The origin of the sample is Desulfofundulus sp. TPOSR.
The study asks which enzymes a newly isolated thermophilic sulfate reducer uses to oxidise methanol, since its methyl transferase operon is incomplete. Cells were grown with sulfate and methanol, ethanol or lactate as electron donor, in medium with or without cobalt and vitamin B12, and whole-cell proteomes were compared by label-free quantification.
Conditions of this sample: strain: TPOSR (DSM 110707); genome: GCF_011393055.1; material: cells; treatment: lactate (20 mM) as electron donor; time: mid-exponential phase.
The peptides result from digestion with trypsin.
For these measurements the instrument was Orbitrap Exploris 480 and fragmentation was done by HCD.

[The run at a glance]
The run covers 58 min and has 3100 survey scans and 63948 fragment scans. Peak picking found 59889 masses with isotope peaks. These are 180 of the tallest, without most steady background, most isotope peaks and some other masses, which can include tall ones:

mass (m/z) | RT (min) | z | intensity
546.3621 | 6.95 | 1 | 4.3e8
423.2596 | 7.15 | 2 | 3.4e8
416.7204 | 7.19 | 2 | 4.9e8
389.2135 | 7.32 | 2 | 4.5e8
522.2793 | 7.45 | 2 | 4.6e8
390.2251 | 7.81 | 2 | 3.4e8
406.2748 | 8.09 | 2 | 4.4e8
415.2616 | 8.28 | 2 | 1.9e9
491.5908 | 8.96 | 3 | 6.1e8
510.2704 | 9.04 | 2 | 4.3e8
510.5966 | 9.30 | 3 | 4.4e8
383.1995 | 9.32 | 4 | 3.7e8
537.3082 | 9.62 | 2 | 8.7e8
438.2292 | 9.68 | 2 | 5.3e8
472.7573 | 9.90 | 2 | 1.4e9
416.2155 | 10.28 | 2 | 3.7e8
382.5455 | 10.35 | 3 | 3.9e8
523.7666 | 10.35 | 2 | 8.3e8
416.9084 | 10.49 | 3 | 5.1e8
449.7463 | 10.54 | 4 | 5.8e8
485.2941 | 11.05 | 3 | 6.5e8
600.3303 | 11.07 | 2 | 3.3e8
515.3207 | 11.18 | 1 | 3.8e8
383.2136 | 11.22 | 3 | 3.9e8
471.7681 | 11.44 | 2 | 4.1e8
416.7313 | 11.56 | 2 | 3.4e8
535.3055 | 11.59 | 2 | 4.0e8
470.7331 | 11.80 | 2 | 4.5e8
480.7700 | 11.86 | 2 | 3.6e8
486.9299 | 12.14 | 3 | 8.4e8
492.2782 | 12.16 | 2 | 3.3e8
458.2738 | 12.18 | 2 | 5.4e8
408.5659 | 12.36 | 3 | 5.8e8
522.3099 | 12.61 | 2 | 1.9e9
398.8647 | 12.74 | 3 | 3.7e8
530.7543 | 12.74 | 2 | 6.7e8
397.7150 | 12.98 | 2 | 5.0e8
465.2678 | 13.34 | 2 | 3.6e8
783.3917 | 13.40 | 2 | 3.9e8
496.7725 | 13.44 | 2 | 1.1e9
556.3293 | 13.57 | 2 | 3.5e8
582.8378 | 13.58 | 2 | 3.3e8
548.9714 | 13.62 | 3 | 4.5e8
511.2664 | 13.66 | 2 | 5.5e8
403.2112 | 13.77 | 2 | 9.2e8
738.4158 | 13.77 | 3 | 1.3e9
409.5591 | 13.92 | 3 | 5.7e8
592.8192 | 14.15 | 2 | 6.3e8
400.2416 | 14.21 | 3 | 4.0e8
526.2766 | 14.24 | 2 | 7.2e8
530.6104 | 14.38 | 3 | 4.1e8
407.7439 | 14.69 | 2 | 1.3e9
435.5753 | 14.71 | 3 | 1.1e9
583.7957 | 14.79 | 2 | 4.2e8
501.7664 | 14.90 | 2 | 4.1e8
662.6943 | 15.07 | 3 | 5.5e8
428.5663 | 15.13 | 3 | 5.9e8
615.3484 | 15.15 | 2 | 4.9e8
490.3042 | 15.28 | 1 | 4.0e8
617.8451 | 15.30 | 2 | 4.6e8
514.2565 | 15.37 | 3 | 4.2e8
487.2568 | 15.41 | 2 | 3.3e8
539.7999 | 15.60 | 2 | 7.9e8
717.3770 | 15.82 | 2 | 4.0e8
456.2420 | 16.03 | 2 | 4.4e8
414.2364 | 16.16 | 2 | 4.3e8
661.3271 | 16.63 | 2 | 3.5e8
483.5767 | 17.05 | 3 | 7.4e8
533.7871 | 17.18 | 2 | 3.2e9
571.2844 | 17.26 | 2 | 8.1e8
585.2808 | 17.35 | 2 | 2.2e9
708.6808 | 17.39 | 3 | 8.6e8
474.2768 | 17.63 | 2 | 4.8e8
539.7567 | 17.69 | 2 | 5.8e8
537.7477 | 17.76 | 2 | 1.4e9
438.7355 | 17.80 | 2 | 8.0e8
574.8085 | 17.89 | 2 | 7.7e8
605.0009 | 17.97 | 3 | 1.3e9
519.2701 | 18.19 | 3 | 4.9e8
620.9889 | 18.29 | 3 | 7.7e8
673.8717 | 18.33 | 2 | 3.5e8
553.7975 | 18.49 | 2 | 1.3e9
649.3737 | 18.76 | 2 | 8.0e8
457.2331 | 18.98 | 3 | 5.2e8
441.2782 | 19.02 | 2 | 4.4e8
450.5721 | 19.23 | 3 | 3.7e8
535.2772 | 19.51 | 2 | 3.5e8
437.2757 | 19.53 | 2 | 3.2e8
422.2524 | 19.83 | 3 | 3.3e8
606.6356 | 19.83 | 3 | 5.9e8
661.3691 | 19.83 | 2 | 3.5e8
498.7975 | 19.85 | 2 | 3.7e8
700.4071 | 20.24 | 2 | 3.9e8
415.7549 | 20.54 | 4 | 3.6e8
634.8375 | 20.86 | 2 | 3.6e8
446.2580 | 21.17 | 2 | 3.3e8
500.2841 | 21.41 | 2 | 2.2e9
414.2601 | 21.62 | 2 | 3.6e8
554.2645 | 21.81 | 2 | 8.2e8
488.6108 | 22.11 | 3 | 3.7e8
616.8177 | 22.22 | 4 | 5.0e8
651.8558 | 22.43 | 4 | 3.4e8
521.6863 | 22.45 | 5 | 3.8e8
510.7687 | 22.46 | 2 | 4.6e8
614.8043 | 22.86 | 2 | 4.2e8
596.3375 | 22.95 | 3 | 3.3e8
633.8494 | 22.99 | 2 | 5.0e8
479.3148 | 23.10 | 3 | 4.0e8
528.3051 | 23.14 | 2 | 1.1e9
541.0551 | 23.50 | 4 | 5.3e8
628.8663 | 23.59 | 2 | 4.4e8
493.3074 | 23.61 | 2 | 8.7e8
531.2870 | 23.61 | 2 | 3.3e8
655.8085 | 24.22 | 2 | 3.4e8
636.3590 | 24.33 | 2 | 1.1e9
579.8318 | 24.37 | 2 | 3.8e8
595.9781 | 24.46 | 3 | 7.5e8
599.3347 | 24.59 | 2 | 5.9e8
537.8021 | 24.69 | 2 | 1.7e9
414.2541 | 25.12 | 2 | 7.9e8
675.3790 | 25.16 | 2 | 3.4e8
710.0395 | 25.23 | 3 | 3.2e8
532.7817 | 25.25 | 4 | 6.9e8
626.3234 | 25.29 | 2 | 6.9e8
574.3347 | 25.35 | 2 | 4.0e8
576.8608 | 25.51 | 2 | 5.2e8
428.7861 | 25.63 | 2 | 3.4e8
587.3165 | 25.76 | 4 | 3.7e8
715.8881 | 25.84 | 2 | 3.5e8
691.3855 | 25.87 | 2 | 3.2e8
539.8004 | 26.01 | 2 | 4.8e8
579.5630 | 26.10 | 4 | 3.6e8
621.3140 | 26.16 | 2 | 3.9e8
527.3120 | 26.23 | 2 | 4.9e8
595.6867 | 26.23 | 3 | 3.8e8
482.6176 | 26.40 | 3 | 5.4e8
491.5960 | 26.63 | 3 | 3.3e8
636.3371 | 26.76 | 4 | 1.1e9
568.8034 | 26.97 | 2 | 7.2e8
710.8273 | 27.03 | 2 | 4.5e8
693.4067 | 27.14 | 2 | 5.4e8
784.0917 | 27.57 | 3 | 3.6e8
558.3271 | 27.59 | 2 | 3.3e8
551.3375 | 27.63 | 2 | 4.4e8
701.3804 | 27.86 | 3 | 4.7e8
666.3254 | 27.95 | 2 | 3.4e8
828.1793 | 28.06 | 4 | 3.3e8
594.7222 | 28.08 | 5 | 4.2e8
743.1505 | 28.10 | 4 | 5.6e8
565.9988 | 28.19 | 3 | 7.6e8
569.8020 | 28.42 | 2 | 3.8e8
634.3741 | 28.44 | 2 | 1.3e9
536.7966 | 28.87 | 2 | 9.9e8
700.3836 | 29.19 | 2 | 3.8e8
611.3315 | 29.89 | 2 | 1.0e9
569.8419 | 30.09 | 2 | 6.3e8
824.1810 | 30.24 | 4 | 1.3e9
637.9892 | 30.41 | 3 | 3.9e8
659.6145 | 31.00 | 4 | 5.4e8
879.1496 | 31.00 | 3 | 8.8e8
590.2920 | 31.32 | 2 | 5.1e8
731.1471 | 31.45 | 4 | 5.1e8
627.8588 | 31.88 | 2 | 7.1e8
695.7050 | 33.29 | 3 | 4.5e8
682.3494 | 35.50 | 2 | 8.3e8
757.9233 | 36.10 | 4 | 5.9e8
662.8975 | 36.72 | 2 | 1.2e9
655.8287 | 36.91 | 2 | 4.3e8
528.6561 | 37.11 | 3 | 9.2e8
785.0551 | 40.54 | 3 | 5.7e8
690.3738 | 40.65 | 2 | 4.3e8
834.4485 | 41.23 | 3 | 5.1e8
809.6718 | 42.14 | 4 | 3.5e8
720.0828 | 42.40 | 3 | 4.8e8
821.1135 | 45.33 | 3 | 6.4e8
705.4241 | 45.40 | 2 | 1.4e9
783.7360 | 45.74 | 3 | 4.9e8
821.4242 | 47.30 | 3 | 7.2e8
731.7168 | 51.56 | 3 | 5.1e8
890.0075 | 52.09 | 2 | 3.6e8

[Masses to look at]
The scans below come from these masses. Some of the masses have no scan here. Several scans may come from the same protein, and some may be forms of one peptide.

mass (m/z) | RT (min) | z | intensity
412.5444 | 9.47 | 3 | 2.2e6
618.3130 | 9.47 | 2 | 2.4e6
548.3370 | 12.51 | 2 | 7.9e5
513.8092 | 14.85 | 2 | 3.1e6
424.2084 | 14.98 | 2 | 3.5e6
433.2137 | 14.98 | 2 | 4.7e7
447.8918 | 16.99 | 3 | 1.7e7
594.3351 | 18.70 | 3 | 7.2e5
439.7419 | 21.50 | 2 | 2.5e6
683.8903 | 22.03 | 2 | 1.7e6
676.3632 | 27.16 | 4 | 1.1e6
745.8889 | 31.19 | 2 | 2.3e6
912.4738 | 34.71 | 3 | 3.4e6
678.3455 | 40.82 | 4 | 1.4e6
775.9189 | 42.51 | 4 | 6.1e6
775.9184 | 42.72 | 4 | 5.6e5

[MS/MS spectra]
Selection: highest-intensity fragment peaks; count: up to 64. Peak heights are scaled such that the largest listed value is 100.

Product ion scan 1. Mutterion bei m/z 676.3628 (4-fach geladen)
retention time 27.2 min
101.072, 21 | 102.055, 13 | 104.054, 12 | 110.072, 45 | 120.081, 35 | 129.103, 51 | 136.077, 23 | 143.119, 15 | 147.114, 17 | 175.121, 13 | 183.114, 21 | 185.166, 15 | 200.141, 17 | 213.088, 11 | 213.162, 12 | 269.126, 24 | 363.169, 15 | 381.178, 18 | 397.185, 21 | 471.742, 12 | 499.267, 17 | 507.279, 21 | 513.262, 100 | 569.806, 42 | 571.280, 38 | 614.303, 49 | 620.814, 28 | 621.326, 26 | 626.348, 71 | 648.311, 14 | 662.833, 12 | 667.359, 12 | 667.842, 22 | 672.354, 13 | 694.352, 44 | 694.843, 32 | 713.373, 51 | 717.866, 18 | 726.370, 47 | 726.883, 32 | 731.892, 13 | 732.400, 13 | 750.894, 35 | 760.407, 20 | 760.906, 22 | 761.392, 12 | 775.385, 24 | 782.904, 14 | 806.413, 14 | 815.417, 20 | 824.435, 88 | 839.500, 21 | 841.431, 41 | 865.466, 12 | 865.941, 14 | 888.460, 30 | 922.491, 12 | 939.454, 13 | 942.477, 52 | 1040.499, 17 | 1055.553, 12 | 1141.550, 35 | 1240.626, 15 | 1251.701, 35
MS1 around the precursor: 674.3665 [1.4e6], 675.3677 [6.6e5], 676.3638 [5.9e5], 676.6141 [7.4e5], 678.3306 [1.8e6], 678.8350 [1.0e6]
Assigned peaks: 101.07 = immonium Q, 102.06 = immonium E, 110.07 = immonium H, 120.08 = immonium F, 175.12 = y1, 269.13 = internal PNG, 397.19 = internal PNGQ, 471.74 = y8++, 507.28 = b14+++, 513.26 = y4, 569.81 = b10++, 614.30 = y5, 620.81 = y11++, 621.33 = b17+++, 626.35 = b11++, 713.37 = y6, 717.87 = y13-NH3++, 726.37 = y13++, 731.89 = b13++, 732.40 = b13++ iso1, 760.41 = b14++, 760.91 = b14++ iso1, 775.39 = b7, 782.90 = y14++, 815.42 = b15-H2O++, 824.44 = b15++, 841.43 = y7, 888.46 = b8, 922.49 = b17-H2O++, 942.48 = y8, 1055.55 = y9, 1240.63 = y11, 1251.70 = b11
Shortlist:
  LRDFGGELHIIPNGQITQVTNHSR, probability 0.99
From: Small conductance mechanosensitive channel (SAMN02745219_00809, A0A1M6D398, Desulfofundulus thermosubterraneus)

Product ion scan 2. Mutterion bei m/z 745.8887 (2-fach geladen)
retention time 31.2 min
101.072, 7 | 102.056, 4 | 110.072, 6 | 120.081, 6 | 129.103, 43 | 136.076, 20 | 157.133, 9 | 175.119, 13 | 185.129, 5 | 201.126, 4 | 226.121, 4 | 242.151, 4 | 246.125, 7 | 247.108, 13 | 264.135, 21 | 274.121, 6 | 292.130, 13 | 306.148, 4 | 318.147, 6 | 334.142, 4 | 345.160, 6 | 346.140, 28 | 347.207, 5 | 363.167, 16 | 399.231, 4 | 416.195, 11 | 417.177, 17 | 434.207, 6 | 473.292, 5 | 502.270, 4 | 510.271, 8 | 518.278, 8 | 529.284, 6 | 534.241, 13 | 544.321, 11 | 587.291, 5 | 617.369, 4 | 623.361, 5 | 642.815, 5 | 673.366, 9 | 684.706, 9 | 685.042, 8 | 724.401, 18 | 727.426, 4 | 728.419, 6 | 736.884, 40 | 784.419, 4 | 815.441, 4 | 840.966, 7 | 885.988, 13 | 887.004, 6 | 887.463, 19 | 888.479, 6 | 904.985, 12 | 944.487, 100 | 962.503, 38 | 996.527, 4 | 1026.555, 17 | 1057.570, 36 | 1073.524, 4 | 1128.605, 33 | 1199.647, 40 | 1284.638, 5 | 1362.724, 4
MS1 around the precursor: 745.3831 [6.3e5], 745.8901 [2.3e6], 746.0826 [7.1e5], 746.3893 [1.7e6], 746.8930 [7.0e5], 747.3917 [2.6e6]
Assigned peaks: 101.07 = a1, 136.08 = immonium Y, 157.13 = internal AL-CO, 175.12 = y1, 185.13 = internal AL, 242.15 = internal ALG, 264.14 = a2, 274.12 = b2-H2O, 292.13 = b2, 306.15 = internal YAA, 345.16 = b3-H2O, 346.14 = b3-NH3, 347.21 = y3, 363.17 = b3, 416.20 = b4-H2O, 417.18 = b4-NH3, 434.21 = b4, 510.27 = y4, 529.28 = y9++, 587.29 = b6-NH3, 623.36 = y5, 724.40 = y6, 736.88 = precursor-H2O++, 887.46 = y7, 944.49 = y8, 1057.57 = y9, 1128.61 = y10, 1199.65 = y11, 1362.72 = y12
Shortlist:
  QYAALGYTLYATR, probability 0.99
From: Carbamoyl phosphate synthase large chain (carB, A0A1M6J1Q2, Desulfofundulus thermosubterraneus)

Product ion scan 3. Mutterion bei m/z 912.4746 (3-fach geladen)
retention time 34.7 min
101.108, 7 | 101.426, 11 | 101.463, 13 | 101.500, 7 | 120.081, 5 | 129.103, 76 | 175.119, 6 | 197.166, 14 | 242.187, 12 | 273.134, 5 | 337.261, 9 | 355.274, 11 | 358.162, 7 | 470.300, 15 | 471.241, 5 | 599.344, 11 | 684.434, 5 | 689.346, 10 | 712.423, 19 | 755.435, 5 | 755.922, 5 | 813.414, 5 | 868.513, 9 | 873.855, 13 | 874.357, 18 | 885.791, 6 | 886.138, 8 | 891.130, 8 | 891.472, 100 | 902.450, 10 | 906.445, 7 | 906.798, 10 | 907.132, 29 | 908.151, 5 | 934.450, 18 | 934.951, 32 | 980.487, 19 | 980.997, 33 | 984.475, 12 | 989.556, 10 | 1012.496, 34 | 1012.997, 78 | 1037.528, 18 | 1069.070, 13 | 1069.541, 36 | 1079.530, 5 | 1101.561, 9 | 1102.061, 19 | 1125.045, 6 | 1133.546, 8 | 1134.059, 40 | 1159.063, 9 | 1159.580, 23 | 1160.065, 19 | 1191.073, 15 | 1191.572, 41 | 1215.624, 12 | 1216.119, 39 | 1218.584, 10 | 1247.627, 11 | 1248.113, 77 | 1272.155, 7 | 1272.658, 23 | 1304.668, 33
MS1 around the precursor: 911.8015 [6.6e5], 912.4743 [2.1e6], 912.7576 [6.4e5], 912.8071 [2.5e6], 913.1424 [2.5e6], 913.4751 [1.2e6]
Assigned peaks: no ion series assigned
Shortlist: no reliable match

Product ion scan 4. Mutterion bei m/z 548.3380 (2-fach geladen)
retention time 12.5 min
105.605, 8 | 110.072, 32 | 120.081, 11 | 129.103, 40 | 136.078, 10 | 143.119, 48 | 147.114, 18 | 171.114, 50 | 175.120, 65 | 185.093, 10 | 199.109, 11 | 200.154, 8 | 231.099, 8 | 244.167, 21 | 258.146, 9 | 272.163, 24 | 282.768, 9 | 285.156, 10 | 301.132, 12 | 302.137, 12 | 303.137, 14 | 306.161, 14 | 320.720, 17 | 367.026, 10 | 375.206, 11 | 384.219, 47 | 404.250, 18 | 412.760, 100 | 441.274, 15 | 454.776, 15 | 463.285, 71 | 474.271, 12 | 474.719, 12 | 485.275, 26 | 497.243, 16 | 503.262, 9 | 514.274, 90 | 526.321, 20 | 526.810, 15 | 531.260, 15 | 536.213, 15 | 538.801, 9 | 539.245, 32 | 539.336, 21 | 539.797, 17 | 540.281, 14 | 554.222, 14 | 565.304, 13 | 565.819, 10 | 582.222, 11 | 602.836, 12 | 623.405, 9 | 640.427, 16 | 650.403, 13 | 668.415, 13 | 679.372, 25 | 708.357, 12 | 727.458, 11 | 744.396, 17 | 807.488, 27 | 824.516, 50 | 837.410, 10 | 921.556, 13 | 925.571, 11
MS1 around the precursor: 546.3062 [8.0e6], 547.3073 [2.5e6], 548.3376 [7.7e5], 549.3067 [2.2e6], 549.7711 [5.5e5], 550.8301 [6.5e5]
Assigned peaks: 143.12 = a2, 171.11 = b2, 175.12 = y1, 185.09 = internal PS, 199.11 = internal TP, 244.17 = a3, 272.16 = b3, 320.72 = y5++, 404.25 = y7-NH3++, 412.76 = y7++, 454.78 = y8-NH3++, 463.29 = y8++, 539.34 = precursor-H2O++, 623.41 = y5-NH3, 640.43 = y5, 650.40 = internal PSPVIR, 727.46 = y6, 807.49 = y7-NH3, 824.52 = y7, 921.56 = b9, 925.57 = y8
Shortlist:
  AVTPSPVIRR, probability 0.75
  something else, probability 0.25
From: DNA helicase/exodeoxyribonuclease V, subunit B (SAMN02745219_01957, A0A1M6HA41, Desulfofundulus thermosubterraneus), if the peptide is right

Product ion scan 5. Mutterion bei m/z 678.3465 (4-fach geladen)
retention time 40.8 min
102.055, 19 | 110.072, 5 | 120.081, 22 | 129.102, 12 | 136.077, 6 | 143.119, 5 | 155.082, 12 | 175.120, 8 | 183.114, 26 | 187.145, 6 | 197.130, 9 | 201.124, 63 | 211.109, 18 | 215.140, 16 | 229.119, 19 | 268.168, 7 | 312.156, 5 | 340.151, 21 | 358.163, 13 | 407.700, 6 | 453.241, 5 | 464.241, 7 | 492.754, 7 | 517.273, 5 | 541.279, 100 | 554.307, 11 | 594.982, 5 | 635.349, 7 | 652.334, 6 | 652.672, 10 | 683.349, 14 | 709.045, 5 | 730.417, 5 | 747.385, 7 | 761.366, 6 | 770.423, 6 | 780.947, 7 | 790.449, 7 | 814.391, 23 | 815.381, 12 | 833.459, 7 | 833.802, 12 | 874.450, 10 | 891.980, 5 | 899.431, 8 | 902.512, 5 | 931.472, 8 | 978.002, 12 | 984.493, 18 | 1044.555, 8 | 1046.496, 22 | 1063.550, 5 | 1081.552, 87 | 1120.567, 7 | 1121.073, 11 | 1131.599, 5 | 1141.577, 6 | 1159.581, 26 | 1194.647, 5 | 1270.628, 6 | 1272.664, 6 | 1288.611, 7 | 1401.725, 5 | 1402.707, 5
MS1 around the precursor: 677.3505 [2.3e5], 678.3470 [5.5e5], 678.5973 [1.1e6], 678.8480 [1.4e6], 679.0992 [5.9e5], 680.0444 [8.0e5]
Assigned peaks: 102.06 = a1, 110.07 = immonium H, 120.08 = immonium F, 155.08 = internal PG, 175.12 = y1, 201.12 = a2, 211.11 = b2-H2O, 229.12 = b2, 268.17 = internal IPG, 340.15 = b3-H2O, 358.16 = b3, 407.70 = y6++, 453.24 = b4-H2O, 464.24 = y7++, 492.75 = y8++, 541.28 = y9++, 554.31 = y4, 594.98 = y15+++, 652.33 = y17+++, 652.67 = y17+++ iso1, 683.35 = y5, 709.05 = y19+++, 747.39 = y20+++, 814.39 = y6, 891.98 = y15++, 978.00 = y17++, 984.49 = y8, 1063.55 = y9-H2O, 1081.55 = y9, 1120.57 = y20++, 1121.07 = y20++ iso1, 1194.65 = y10
Shortlist:
  EVEIDGIGDGRDIFIPGIMEHIER, probability 0.99
From: Carbamoyl phosphate synthase large chain (carB, A0A1M6J1Q2, Desulfofundulus thermosubterraneus)

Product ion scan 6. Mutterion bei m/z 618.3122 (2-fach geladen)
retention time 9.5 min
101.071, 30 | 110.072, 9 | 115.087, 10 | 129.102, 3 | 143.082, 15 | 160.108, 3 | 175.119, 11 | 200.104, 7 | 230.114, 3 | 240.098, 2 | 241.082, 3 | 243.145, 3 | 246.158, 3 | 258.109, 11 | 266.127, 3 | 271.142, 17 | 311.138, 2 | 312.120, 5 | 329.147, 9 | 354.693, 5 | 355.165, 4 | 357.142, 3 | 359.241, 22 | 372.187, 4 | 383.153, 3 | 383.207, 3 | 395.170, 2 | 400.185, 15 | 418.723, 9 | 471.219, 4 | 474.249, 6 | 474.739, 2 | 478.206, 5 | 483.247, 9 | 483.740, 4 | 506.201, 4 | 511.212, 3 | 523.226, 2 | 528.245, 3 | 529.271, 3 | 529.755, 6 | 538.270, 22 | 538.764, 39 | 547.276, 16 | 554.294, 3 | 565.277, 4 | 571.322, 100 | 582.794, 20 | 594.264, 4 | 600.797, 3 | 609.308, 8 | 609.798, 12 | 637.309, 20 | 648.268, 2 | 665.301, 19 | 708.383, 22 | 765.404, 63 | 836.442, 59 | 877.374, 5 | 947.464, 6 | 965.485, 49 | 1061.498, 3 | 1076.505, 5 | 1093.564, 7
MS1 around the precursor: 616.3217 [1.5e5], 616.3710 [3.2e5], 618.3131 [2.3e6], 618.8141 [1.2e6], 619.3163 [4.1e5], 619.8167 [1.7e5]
Assigned peaks: 101.07 = immonium Q, 110.07 = immonium H, 115.09 = a2, 143.08 = b2, 175.12 = y1, 200.10 = internal AQ, 230.11 = internal QE-CO, 240.10 = internal QE-H2O, 243.15 = a3, 246.16 = y2, 258.11 = internal QE, 266.13 = internal AGH, 271.14 = b3, 311.14 = internal AQE-H2O, 329.15 = internal AQE, 354.69 = y6++, 359.24 = y3, 372.19 = a4, 383.21 = y7++, 395.17 = internal EAGH, 400.19 = b4, 418.72 = y8++, 471.22 = b5, 483.25 = y9++, 511.21 = b6-NH3, 528.25 = b6, 538.27 = y10-H2O++, 538.76 = y10-NH3++, 547.28 = y10++, 554.29 = y5-NH3, 571.32 = y5, 582.79 = y11++, 609.31 = precursor-H2O++, 609.80 = precursor-NH3++, 637.31 = a7, 665.30 = b7, 708.38 = y6, 765.40 = y7, 836.44 = y8, 965.49 = y9, 1061.50 = b11
Shortlist:
  AAQEAGHPDLAR, probability 0.99
From: DNA helicase/exodeoxyribonuclease V, subunit B (SAMN02745219_01957, A0A1M6HA41, Desulfofundulus thermosubterraneus)

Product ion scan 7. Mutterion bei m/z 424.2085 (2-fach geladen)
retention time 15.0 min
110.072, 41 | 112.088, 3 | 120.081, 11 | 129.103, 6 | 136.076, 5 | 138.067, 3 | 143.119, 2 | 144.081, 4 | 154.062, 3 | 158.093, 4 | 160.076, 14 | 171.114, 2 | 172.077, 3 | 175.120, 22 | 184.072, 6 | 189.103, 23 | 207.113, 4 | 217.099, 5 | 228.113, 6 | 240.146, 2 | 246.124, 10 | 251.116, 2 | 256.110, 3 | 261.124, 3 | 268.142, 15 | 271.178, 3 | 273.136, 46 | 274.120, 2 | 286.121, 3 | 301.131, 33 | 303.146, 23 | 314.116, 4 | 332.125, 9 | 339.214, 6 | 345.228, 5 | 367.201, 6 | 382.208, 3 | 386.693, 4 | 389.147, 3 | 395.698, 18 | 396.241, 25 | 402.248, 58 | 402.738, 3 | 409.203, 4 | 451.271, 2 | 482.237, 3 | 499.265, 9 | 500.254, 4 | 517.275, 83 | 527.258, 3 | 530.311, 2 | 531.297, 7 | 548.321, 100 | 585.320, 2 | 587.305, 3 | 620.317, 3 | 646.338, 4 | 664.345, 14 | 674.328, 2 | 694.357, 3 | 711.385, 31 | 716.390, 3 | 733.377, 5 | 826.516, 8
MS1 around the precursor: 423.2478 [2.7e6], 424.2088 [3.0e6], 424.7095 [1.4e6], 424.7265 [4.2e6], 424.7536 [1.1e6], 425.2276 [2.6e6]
Assigned peaks: 112.09 = immonium R-NH3, 120.08 = immonium F, 158.09 = y1-NH3, 175.12 = y1, 184.07 = b3, 256.11 = internal GS(-h2o)F-H2O, 271.18 = y2-NH3, 274.12 = internal GS(-h2o)F, 314.12 = internal S(-h2o)FD-H2O, 332.13 = internal S(-h2o)FD, 345.23 = y3, 386.69 = y8-H2O++, 389.15 = internal GS(-h2o)FD, 395.70 = y8++, 402.25 = y4, 499.27 = y5-H2O, 500.25 = y5-NH3, 517.28 = y5, 646.34 = y6-H2O, 664.35 = y6
Shortlist:
  GGS(-h2o)FDGGIR, probability 0.90
From: 4-hydroxy-tetrahydrodipicolinate reductase (dapB, A0A1M6B6A5, Desulfofundulus thermosubterraneus)

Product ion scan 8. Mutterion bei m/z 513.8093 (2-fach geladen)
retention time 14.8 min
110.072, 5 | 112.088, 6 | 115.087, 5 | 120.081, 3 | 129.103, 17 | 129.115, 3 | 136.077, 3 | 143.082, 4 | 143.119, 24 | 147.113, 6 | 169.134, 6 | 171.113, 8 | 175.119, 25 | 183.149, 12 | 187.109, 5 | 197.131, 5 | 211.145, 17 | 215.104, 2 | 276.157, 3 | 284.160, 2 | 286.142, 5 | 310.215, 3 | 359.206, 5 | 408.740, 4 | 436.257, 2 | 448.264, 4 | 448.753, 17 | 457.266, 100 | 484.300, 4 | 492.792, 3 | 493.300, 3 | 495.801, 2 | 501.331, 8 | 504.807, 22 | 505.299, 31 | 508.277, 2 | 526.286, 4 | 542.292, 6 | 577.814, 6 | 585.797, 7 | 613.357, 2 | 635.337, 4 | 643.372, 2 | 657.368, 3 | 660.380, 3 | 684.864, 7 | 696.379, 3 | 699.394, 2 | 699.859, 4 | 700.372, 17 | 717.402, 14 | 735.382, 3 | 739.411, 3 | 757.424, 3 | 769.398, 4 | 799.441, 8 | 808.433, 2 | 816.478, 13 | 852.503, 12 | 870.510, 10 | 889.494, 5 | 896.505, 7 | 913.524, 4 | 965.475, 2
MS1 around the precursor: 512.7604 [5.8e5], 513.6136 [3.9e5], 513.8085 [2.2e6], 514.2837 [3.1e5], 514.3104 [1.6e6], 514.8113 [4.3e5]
Assigned peaks: 112.09 = immonium R-NH3, 129.12 = immonium R, 143.12 = internal LG-CO, 169.13 = internal PV-CO, 171.11 = internal LG, 175.12 = y1, 183.15 = a2, 187.11 = internal VS, 197.13 = internal PV, 211.15 = b2, 284.16 = internal PVS, 310.22 = b3, 359.21 = y6++, 408.74 = y7++, 448.26 = y8-H2O++, 448.75 = y8-NH3++, 457.27 = y8++, 484.30 = y4-NH3, 501.33 = y4, 504.81 = precursor-H2O++, 505.30 = precursor-NH3++, 508.28 = b5-H2O, 526.29 = b5, 699.39 = y6-H2O, 700.37 = y6-NH3, 717.40 = y6, 799.44 = y7-NH3, 816.48 = y7, 852.50 = b8, 896.51 = y8-NH3, 913.52 = y8
Shortlist:
  LPVSELGRR, probability 0.99
From: DNA helicase/exodeoxyribonuclease V, subunit B (SAMN02745219_01957, A0A1M6HA41, Desulfofundulus thermosubterraneus)

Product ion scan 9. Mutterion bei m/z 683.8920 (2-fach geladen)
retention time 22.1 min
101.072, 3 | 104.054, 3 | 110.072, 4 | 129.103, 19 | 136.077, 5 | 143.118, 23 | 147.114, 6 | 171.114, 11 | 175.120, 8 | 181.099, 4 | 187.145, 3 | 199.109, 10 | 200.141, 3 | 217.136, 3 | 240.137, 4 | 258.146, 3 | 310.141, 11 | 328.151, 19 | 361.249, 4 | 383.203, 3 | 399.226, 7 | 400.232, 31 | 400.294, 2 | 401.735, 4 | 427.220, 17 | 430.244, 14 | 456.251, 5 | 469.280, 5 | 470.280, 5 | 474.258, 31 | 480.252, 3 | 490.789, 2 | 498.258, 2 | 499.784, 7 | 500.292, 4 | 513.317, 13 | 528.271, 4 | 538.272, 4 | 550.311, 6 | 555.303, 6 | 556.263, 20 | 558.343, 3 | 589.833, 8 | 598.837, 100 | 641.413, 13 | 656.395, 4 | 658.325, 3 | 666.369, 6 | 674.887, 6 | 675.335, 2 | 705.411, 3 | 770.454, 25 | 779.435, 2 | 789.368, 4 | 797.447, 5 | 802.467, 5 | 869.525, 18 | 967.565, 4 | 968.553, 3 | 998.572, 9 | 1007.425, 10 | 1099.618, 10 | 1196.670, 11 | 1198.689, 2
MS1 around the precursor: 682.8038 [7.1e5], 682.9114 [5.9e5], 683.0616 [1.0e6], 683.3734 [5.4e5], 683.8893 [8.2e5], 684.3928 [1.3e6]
Assigned peaks: 143.12 = a2, 171.11 = b2, 175.12 = y1, 181.10 = internal PT-H2O, 199.11 = internal PT, 240.14 = internal EK-H2O, 258.15 = internal EK, 310.14 = internal PTE-H2O, 328.15 = internal PTE, 383.20 = y4-NH3, 400.23 = y4, 427.22 = internal PTEV, 480.25 = b5-H2O, 498.26 = b5, 499.78 = y9++, 513.32 = y5, 550.31 = y10++, 556.26 = internal PTEVE, 589.83 = y11-H2O++, 598.84 = y11++, 641.41 = y6, 674.89 = precursor-H2O++, 770.45 = y7, 869.53 = y8, 998.57 = y9, 1099.62 = y10, 1196.67 = y11
Shortlist:
  GLPTEVEKIPGAR, probability 0.99
From: 4-hydroxy-tetrahydrodipicolinate reductase (dapB, A0A1M6B6A5, Desulfofundulus thermosubterraneus)

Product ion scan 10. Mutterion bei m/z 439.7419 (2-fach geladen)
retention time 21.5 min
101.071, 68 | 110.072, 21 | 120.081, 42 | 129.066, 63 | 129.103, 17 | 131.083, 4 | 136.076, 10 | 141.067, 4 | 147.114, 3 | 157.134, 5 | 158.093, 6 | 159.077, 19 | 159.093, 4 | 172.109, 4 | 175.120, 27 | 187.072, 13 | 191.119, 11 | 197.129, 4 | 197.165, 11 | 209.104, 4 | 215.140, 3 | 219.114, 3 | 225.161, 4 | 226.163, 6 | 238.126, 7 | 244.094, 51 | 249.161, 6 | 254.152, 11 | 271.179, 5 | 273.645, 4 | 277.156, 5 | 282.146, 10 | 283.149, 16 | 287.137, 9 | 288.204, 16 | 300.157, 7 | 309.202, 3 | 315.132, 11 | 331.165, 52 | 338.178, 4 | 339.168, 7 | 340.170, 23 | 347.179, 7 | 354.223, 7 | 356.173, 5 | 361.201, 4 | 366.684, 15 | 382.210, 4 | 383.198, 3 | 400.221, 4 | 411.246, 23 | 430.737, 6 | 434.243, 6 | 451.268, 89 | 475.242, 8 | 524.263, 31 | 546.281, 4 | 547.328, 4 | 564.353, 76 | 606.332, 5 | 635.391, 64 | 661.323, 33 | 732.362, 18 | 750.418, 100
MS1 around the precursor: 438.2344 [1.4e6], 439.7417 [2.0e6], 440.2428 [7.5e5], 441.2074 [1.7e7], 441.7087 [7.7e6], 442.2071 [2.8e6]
Assigned peaks: 101.07 = a2, 129.07 = b2, 136.08 = immonium Y, 158.09 = y1-NH3, 159.08 = internal AD-CO, 175.12 = y1, 187.07 = internal AD, 244.09 = b3, 249.16 = internal LY-CO, 271.18 = y2-NH3, 277.16 = internal LY, 287.14 = a4, 288.20 = y2, 300.16 = internal DAL, 315.13 = b4, 430.74 = precursor-H2O++, 434.24 = y3-NH3, 451.27 = y3, 547.33 = y4-NH3, 564.35 = y4, 635.39 = y5, 750.42 = y6
Shortlist:
  GADALYLR, probability 0.99
From: DNA helicase/exodeoxyribonuclease V, subunit B (SAMN02745219_01957, A0A1M6HA41, Desulfofundulus thermosubterraneus)

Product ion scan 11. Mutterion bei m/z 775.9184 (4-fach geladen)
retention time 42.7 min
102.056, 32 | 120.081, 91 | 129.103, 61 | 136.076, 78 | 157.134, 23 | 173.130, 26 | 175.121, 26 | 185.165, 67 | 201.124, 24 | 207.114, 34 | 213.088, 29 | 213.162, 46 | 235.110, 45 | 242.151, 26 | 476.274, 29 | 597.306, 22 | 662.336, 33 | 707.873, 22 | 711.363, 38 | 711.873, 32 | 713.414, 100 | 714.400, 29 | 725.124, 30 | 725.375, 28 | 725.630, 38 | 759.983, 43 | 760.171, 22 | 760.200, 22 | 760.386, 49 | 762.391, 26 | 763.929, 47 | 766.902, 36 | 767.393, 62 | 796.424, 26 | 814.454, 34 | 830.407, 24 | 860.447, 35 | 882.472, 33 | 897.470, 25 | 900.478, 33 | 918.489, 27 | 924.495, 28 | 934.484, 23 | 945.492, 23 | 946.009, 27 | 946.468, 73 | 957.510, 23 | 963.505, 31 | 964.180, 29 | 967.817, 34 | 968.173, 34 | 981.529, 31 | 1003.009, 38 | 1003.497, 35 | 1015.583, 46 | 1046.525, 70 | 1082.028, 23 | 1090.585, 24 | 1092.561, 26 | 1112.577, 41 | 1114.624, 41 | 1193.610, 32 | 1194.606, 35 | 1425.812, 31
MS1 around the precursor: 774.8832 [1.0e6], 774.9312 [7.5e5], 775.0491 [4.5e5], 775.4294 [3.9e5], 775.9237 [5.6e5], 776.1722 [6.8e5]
Assigned peaks: 102.06 = immonium E, 120.08 = immonium F, 175.12 = y1, 185.17 = a2, 213.16 = b2, 713.41 = y13++, 763.93 = y14++, 814.45 = y15++, 882.47 = b8, 945.49 = y17++, 963.51 = y26+++, 981.53 = b9, 1015.58 = y9, 1112.58 = b10, 1194.61 = b11-NH3, 1425.81 = y13
Shortlist:
  VLAETRPDVMVDFTTPDVVAENIKTALR, probability 0.90
From: 4-hydroxy-tetrahydrodipicolinate reductase (dapB, A0A1M6B6A5, Desulfofundulus thermosubterraneus)

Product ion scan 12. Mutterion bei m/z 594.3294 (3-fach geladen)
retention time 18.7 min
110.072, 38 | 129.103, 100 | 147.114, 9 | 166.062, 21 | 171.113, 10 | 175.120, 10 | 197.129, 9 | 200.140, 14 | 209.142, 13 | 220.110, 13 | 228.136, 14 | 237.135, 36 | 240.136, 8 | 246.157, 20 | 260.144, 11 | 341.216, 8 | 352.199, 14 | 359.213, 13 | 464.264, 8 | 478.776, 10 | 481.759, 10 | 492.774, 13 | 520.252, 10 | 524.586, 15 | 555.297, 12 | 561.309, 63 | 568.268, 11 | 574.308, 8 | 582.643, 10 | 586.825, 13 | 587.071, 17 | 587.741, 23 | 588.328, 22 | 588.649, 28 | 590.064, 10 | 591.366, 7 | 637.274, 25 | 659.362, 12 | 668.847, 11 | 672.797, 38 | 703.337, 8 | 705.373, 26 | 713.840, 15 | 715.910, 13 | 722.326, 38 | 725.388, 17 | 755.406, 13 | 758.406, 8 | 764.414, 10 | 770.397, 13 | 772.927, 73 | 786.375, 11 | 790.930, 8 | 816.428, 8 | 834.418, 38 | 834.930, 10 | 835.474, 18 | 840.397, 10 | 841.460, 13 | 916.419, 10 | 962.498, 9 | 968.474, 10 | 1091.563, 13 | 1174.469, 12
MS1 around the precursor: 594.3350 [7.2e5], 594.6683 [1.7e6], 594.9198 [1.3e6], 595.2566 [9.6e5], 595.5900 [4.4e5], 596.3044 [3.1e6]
Assigned peaks: 110.07 = immonium H, 129.10 = y1-H2O, 147.11 = y1, 209.14 = a2, 237.14 = b2, 464.26 = b4, 481.76 = y7++, 561.31 = y13+++, 588.33 = precursor-H2O+++, 588.65 = precursor-NH3+++, 659.36 = y10++, 705.37 = y5, 715.91 = y11++, 764.41 = y12-NH3++, 772.93 = y12++, 834.42 = y6, 841.46 = y13++, 962.50 = y7, 1091.56 = y8
Shortlist:
  VHNLLLEKESWREK, probability 0.99
From: DNA helicase/exodeoxyribonuclease V, subunit B (SAMN02745219_01957, A0A1M6HA41, Desulfofundulus thermosubterraneus)

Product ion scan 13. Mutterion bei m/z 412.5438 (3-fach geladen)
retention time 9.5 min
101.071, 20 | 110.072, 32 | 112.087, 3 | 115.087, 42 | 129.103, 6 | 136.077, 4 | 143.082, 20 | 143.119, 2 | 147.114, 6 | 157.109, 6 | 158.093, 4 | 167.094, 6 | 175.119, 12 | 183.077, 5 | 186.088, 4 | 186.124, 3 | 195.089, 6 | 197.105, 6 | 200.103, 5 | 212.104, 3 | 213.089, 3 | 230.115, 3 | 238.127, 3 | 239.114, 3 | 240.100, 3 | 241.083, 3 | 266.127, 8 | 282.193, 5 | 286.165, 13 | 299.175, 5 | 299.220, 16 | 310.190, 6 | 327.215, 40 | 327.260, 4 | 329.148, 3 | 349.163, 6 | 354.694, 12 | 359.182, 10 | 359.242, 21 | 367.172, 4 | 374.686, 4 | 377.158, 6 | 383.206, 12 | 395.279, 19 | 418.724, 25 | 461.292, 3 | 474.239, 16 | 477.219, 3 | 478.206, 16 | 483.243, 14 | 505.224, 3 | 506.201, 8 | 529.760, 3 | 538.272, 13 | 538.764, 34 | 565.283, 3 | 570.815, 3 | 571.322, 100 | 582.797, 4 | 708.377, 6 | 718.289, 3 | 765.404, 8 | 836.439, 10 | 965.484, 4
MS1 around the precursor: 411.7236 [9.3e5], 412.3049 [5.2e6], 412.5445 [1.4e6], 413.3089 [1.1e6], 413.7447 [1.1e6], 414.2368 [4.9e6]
The same neutral mass as scan 6, at another charge and at about the same time. Shared peaks include that scan's y6++, y7, y7++, y8, y8++, y9, y9++ and y11++.
Assigned peaks: 101.07 = immonium Q, 110.07 = immonium H, 112.09 = immonium R-NH3, 115.09 = a2, 143.08 = b2, 157.11 = y1-H2O, 158.09 = y1-NH3, 167.09 = internal GH-CO, 175.12 = y1, 195.09 = internal GH, 200.10 = internal AQ, 213.09 = internal PD, 266.13 = internal AGH, 286.17 = y5++, 329.15 = internal AQE, 354.69 = y6++, 359.24 = y3, 383.21 = y7++, 418.72 = y8++, 474.24 = y9-H2O++, 483.24 = y9++, 538.27 = y10-H2O++, 538.76 = y10-NH3++, 571.32 = y5, 582.80 = y11++, 708.38 = y6, 765.40 = y7, 836.44 = y8, 965.48 = y9
Shortlist:
  AAQEAGHPDLAR, probability 0.99
From: DNA helicase/exodeoxyribonuclease V, subunit B (SAMN02745219_01957, A0A1M6HA41, Desulfofundulus thermosubterraneus)

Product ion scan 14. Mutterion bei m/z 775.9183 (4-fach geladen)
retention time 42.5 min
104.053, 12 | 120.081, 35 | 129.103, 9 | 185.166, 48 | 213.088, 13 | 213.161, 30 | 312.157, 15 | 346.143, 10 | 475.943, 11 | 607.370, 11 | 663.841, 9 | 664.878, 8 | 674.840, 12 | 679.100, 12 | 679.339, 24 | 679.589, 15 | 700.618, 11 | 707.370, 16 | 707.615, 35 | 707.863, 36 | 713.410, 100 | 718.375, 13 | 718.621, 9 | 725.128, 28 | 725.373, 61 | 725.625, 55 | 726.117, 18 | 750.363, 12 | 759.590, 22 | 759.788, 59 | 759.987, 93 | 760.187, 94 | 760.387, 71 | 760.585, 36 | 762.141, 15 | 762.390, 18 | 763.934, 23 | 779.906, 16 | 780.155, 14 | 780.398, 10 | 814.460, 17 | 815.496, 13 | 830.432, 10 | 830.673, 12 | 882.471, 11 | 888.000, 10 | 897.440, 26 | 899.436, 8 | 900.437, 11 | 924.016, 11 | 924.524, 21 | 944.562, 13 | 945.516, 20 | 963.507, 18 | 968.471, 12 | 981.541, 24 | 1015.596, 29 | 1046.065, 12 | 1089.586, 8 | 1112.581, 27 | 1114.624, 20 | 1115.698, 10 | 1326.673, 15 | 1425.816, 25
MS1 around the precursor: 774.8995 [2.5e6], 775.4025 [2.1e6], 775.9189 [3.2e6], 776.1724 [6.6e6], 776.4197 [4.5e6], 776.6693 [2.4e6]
Same precursor as scan 11 and at about the same time. Shared peaks include that scan's b9, b10, y9, y13, y13++, y14++, y15++ and y26+++.
Assigned peaks: 104.05 = immonium M, 120.08 = immonium F, 185.17 = a2, 213.16 = b2, 312.16 = internal PDV, 346.14 = internal DVM, 475.94 = y13+++, 607.37 = y11++, 663.84 = b12++, 664.88 = y12++, 707.37 = y19+++, 713.41 = y13++, 763.93 = y14++, 814.46 = y15++, 882.47 = b8, 888.00 = y16++, 944.56 = y8, 945.52 = y17++, 963.51 = y26+++, 981.54 = b9, 1015.60 = y9, 1112.58 = b10, 1326.67 = b12, 1425.82 = y13
Shortlist:
  VLAETRPDVMVDFTTPDVVAENIKTALR, probability 0.99
From: 4-hydroxy-tetrahydrodipicolinate reductase (dapB, A0A1M6B6A5, Desulfofundulus thermosubterraneus)

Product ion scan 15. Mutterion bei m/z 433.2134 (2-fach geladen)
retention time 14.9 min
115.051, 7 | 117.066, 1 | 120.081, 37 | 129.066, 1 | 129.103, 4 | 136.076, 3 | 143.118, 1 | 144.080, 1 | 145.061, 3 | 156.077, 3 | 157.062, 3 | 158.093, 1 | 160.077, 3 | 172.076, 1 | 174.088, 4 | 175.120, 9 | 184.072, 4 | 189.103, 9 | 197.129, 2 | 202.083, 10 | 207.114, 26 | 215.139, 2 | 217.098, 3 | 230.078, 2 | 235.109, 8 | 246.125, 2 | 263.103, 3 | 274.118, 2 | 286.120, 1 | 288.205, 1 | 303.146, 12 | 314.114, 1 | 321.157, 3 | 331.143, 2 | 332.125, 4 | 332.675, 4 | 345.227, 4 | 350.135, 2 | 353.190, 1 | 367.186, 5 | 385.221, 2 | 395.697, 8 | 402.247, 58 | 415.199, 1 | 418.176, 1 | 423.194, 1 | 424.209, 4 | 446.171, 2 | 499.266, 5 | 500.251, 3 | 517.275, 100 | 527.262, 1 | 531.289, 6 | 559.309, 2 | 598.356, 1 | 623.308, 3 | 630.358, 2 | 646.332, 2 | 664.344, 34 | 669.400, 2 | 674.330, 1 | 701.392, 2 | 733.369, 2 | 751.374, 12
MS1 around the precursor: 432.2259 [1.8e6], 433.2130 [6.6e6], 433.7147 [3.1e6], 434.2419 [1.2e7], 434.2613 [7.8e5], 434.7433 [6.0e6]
Against scan 7, this peptide measures about 18.01 Da heavier. Shared peaks include that scan's y1, y3, y4, y5 and y6. Moved by the same mass: that scan's b3 to 202.08.
Assigned peaks: 115.05 = b2, 117.07 = internal GS-CO, 120.08 = immonium F, 145.06 = internal GS, 158.09 = y1-NH3, 174.09 = a3, 175.12 = y1, 184.07 = b3-H2O, 202.08 = b3, 207.11 = internal SF-CO, 217.10 = internal SF-H2O, 230.08 = internal DGG, 235.11 = internal SF, 263.10 = internal FD, 288.21 = y2, 331.14 = b4-H2O, 332.13 = internal SFD-H2O, 332.68 = y6++, 345.23 = y3, 350.14 = internal SFD, 367.19 = y7-H2O++, 385.22 = y4-NH3, 395.70 = y8-H2O++, 402.25 = y4, 424.21 = precursor-H2O++, 446.17 = b5-H2O, 499.27 = y5-H2O, 500.25 = y5-NH3, 517.28 = y5, 646.33 = y6-H2O, 664.34 = y6, 733.37 = y7-H2O, 751.37 = y7
Shortlist:
  GGSFDGGIR, probability 0.99
From: 4-hydroxy-tetrahydrodipicolinate reductase (dapB, A0A1M6B6A5, Desulfofundulus thermosubterraneus)
Likely also present: LKDAAVAVVQER [z=3] - 531.29 = y4, 598.36 = b6, 630.36 = y5, 669.40 = b7, 701.39 = y6

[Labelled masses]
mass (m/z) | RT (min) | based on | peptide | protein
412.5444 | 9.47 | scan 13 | AAQEAGHPDLAR | DNA helicase/exodeoxyribonuclease V, subunit B (A0A1M6HA41)
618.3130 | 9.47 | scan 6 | AAQEAGHPDLAR | DNA helicase/exodeoxyribonuclease V, subunit B (A0A1M6HA41)
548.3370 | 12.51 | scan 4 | AVTPSPVIRR (uncertain) | DNA helicase/exodeoxyribonuclease V, subunit B (A0A1M6HA41), if the peptide is right
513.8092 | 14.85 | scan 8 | LPVSELGRR | DNA helicase/exodeoxyribonuclease V, subunit B (A0A1M6HA41)
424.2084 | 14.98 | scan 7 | GGS(-h2o)FDGGIR | dapB
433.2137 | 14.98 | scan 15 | GGSFDGGIR | dapB
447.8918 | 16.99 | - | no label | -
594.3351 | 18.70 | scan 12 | VHNLLLEKESWREK | DNA helicase/exodeoxyribonuclease V, subunit B (A0A1M6HA41)
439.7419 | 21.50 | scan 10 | GADALYLR | DNA helicase/exodeoxyribonuclease V, subunit B (A0A1M6HA41)
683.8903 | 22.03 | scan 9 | GLPTEVEKIPGAR | dapB
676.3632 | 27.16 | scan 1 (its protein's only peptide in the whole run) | LRDFGGELHIIPNGQITQVTNHSR | Small conductance mechanosensitive channel (A0A1M6D398) (rests on one peptide)
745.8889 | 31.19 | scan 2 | QYAALGYTLYATR | carB
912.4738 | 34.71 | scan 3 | no label | -
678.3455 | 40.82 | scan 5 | EVEIDGIGDGRDIFIPGIMEHIER | carB
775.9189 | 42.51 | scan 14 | VLAETRPDVMVDFTTPDVVAENIKTALR | dapB
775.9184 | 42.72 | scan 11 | VLAETRPDVMVDFTTPDVVAENIKTALR | dapB

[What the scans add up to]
- Scans 2 and 5: 2 peptides of Carbamoyl phosphate synthase large chain (carB, A0A1M6J1Q2, Desulfofundulus thermosubterraneus). These scans cover residues 754-777 and 967-979 of its 1082 residues.
- Scans 6, 8, 10, 12 and 13: 4 peptides of DNA helicase/exodeoxyribonuclease V, subunit B (SAMN02745219_01957, A0A1M6HA41, Desulfofundulus thermosubterraneus). These scans cover residues 82-90, 515-526, 740-753 and 973-980 of its 1203 residues. Scan 4 may belong here too.
- Scans 7, 9, 11, 14 and 15: 3 peptides of 4-hydroxy-tetrahydrodipicolinate reductase (dapB, A0A1M6B6A5, Desulfofundulus thermosubterraneus). These scans cover residues 50-77 and 170-191 of its 254 residues.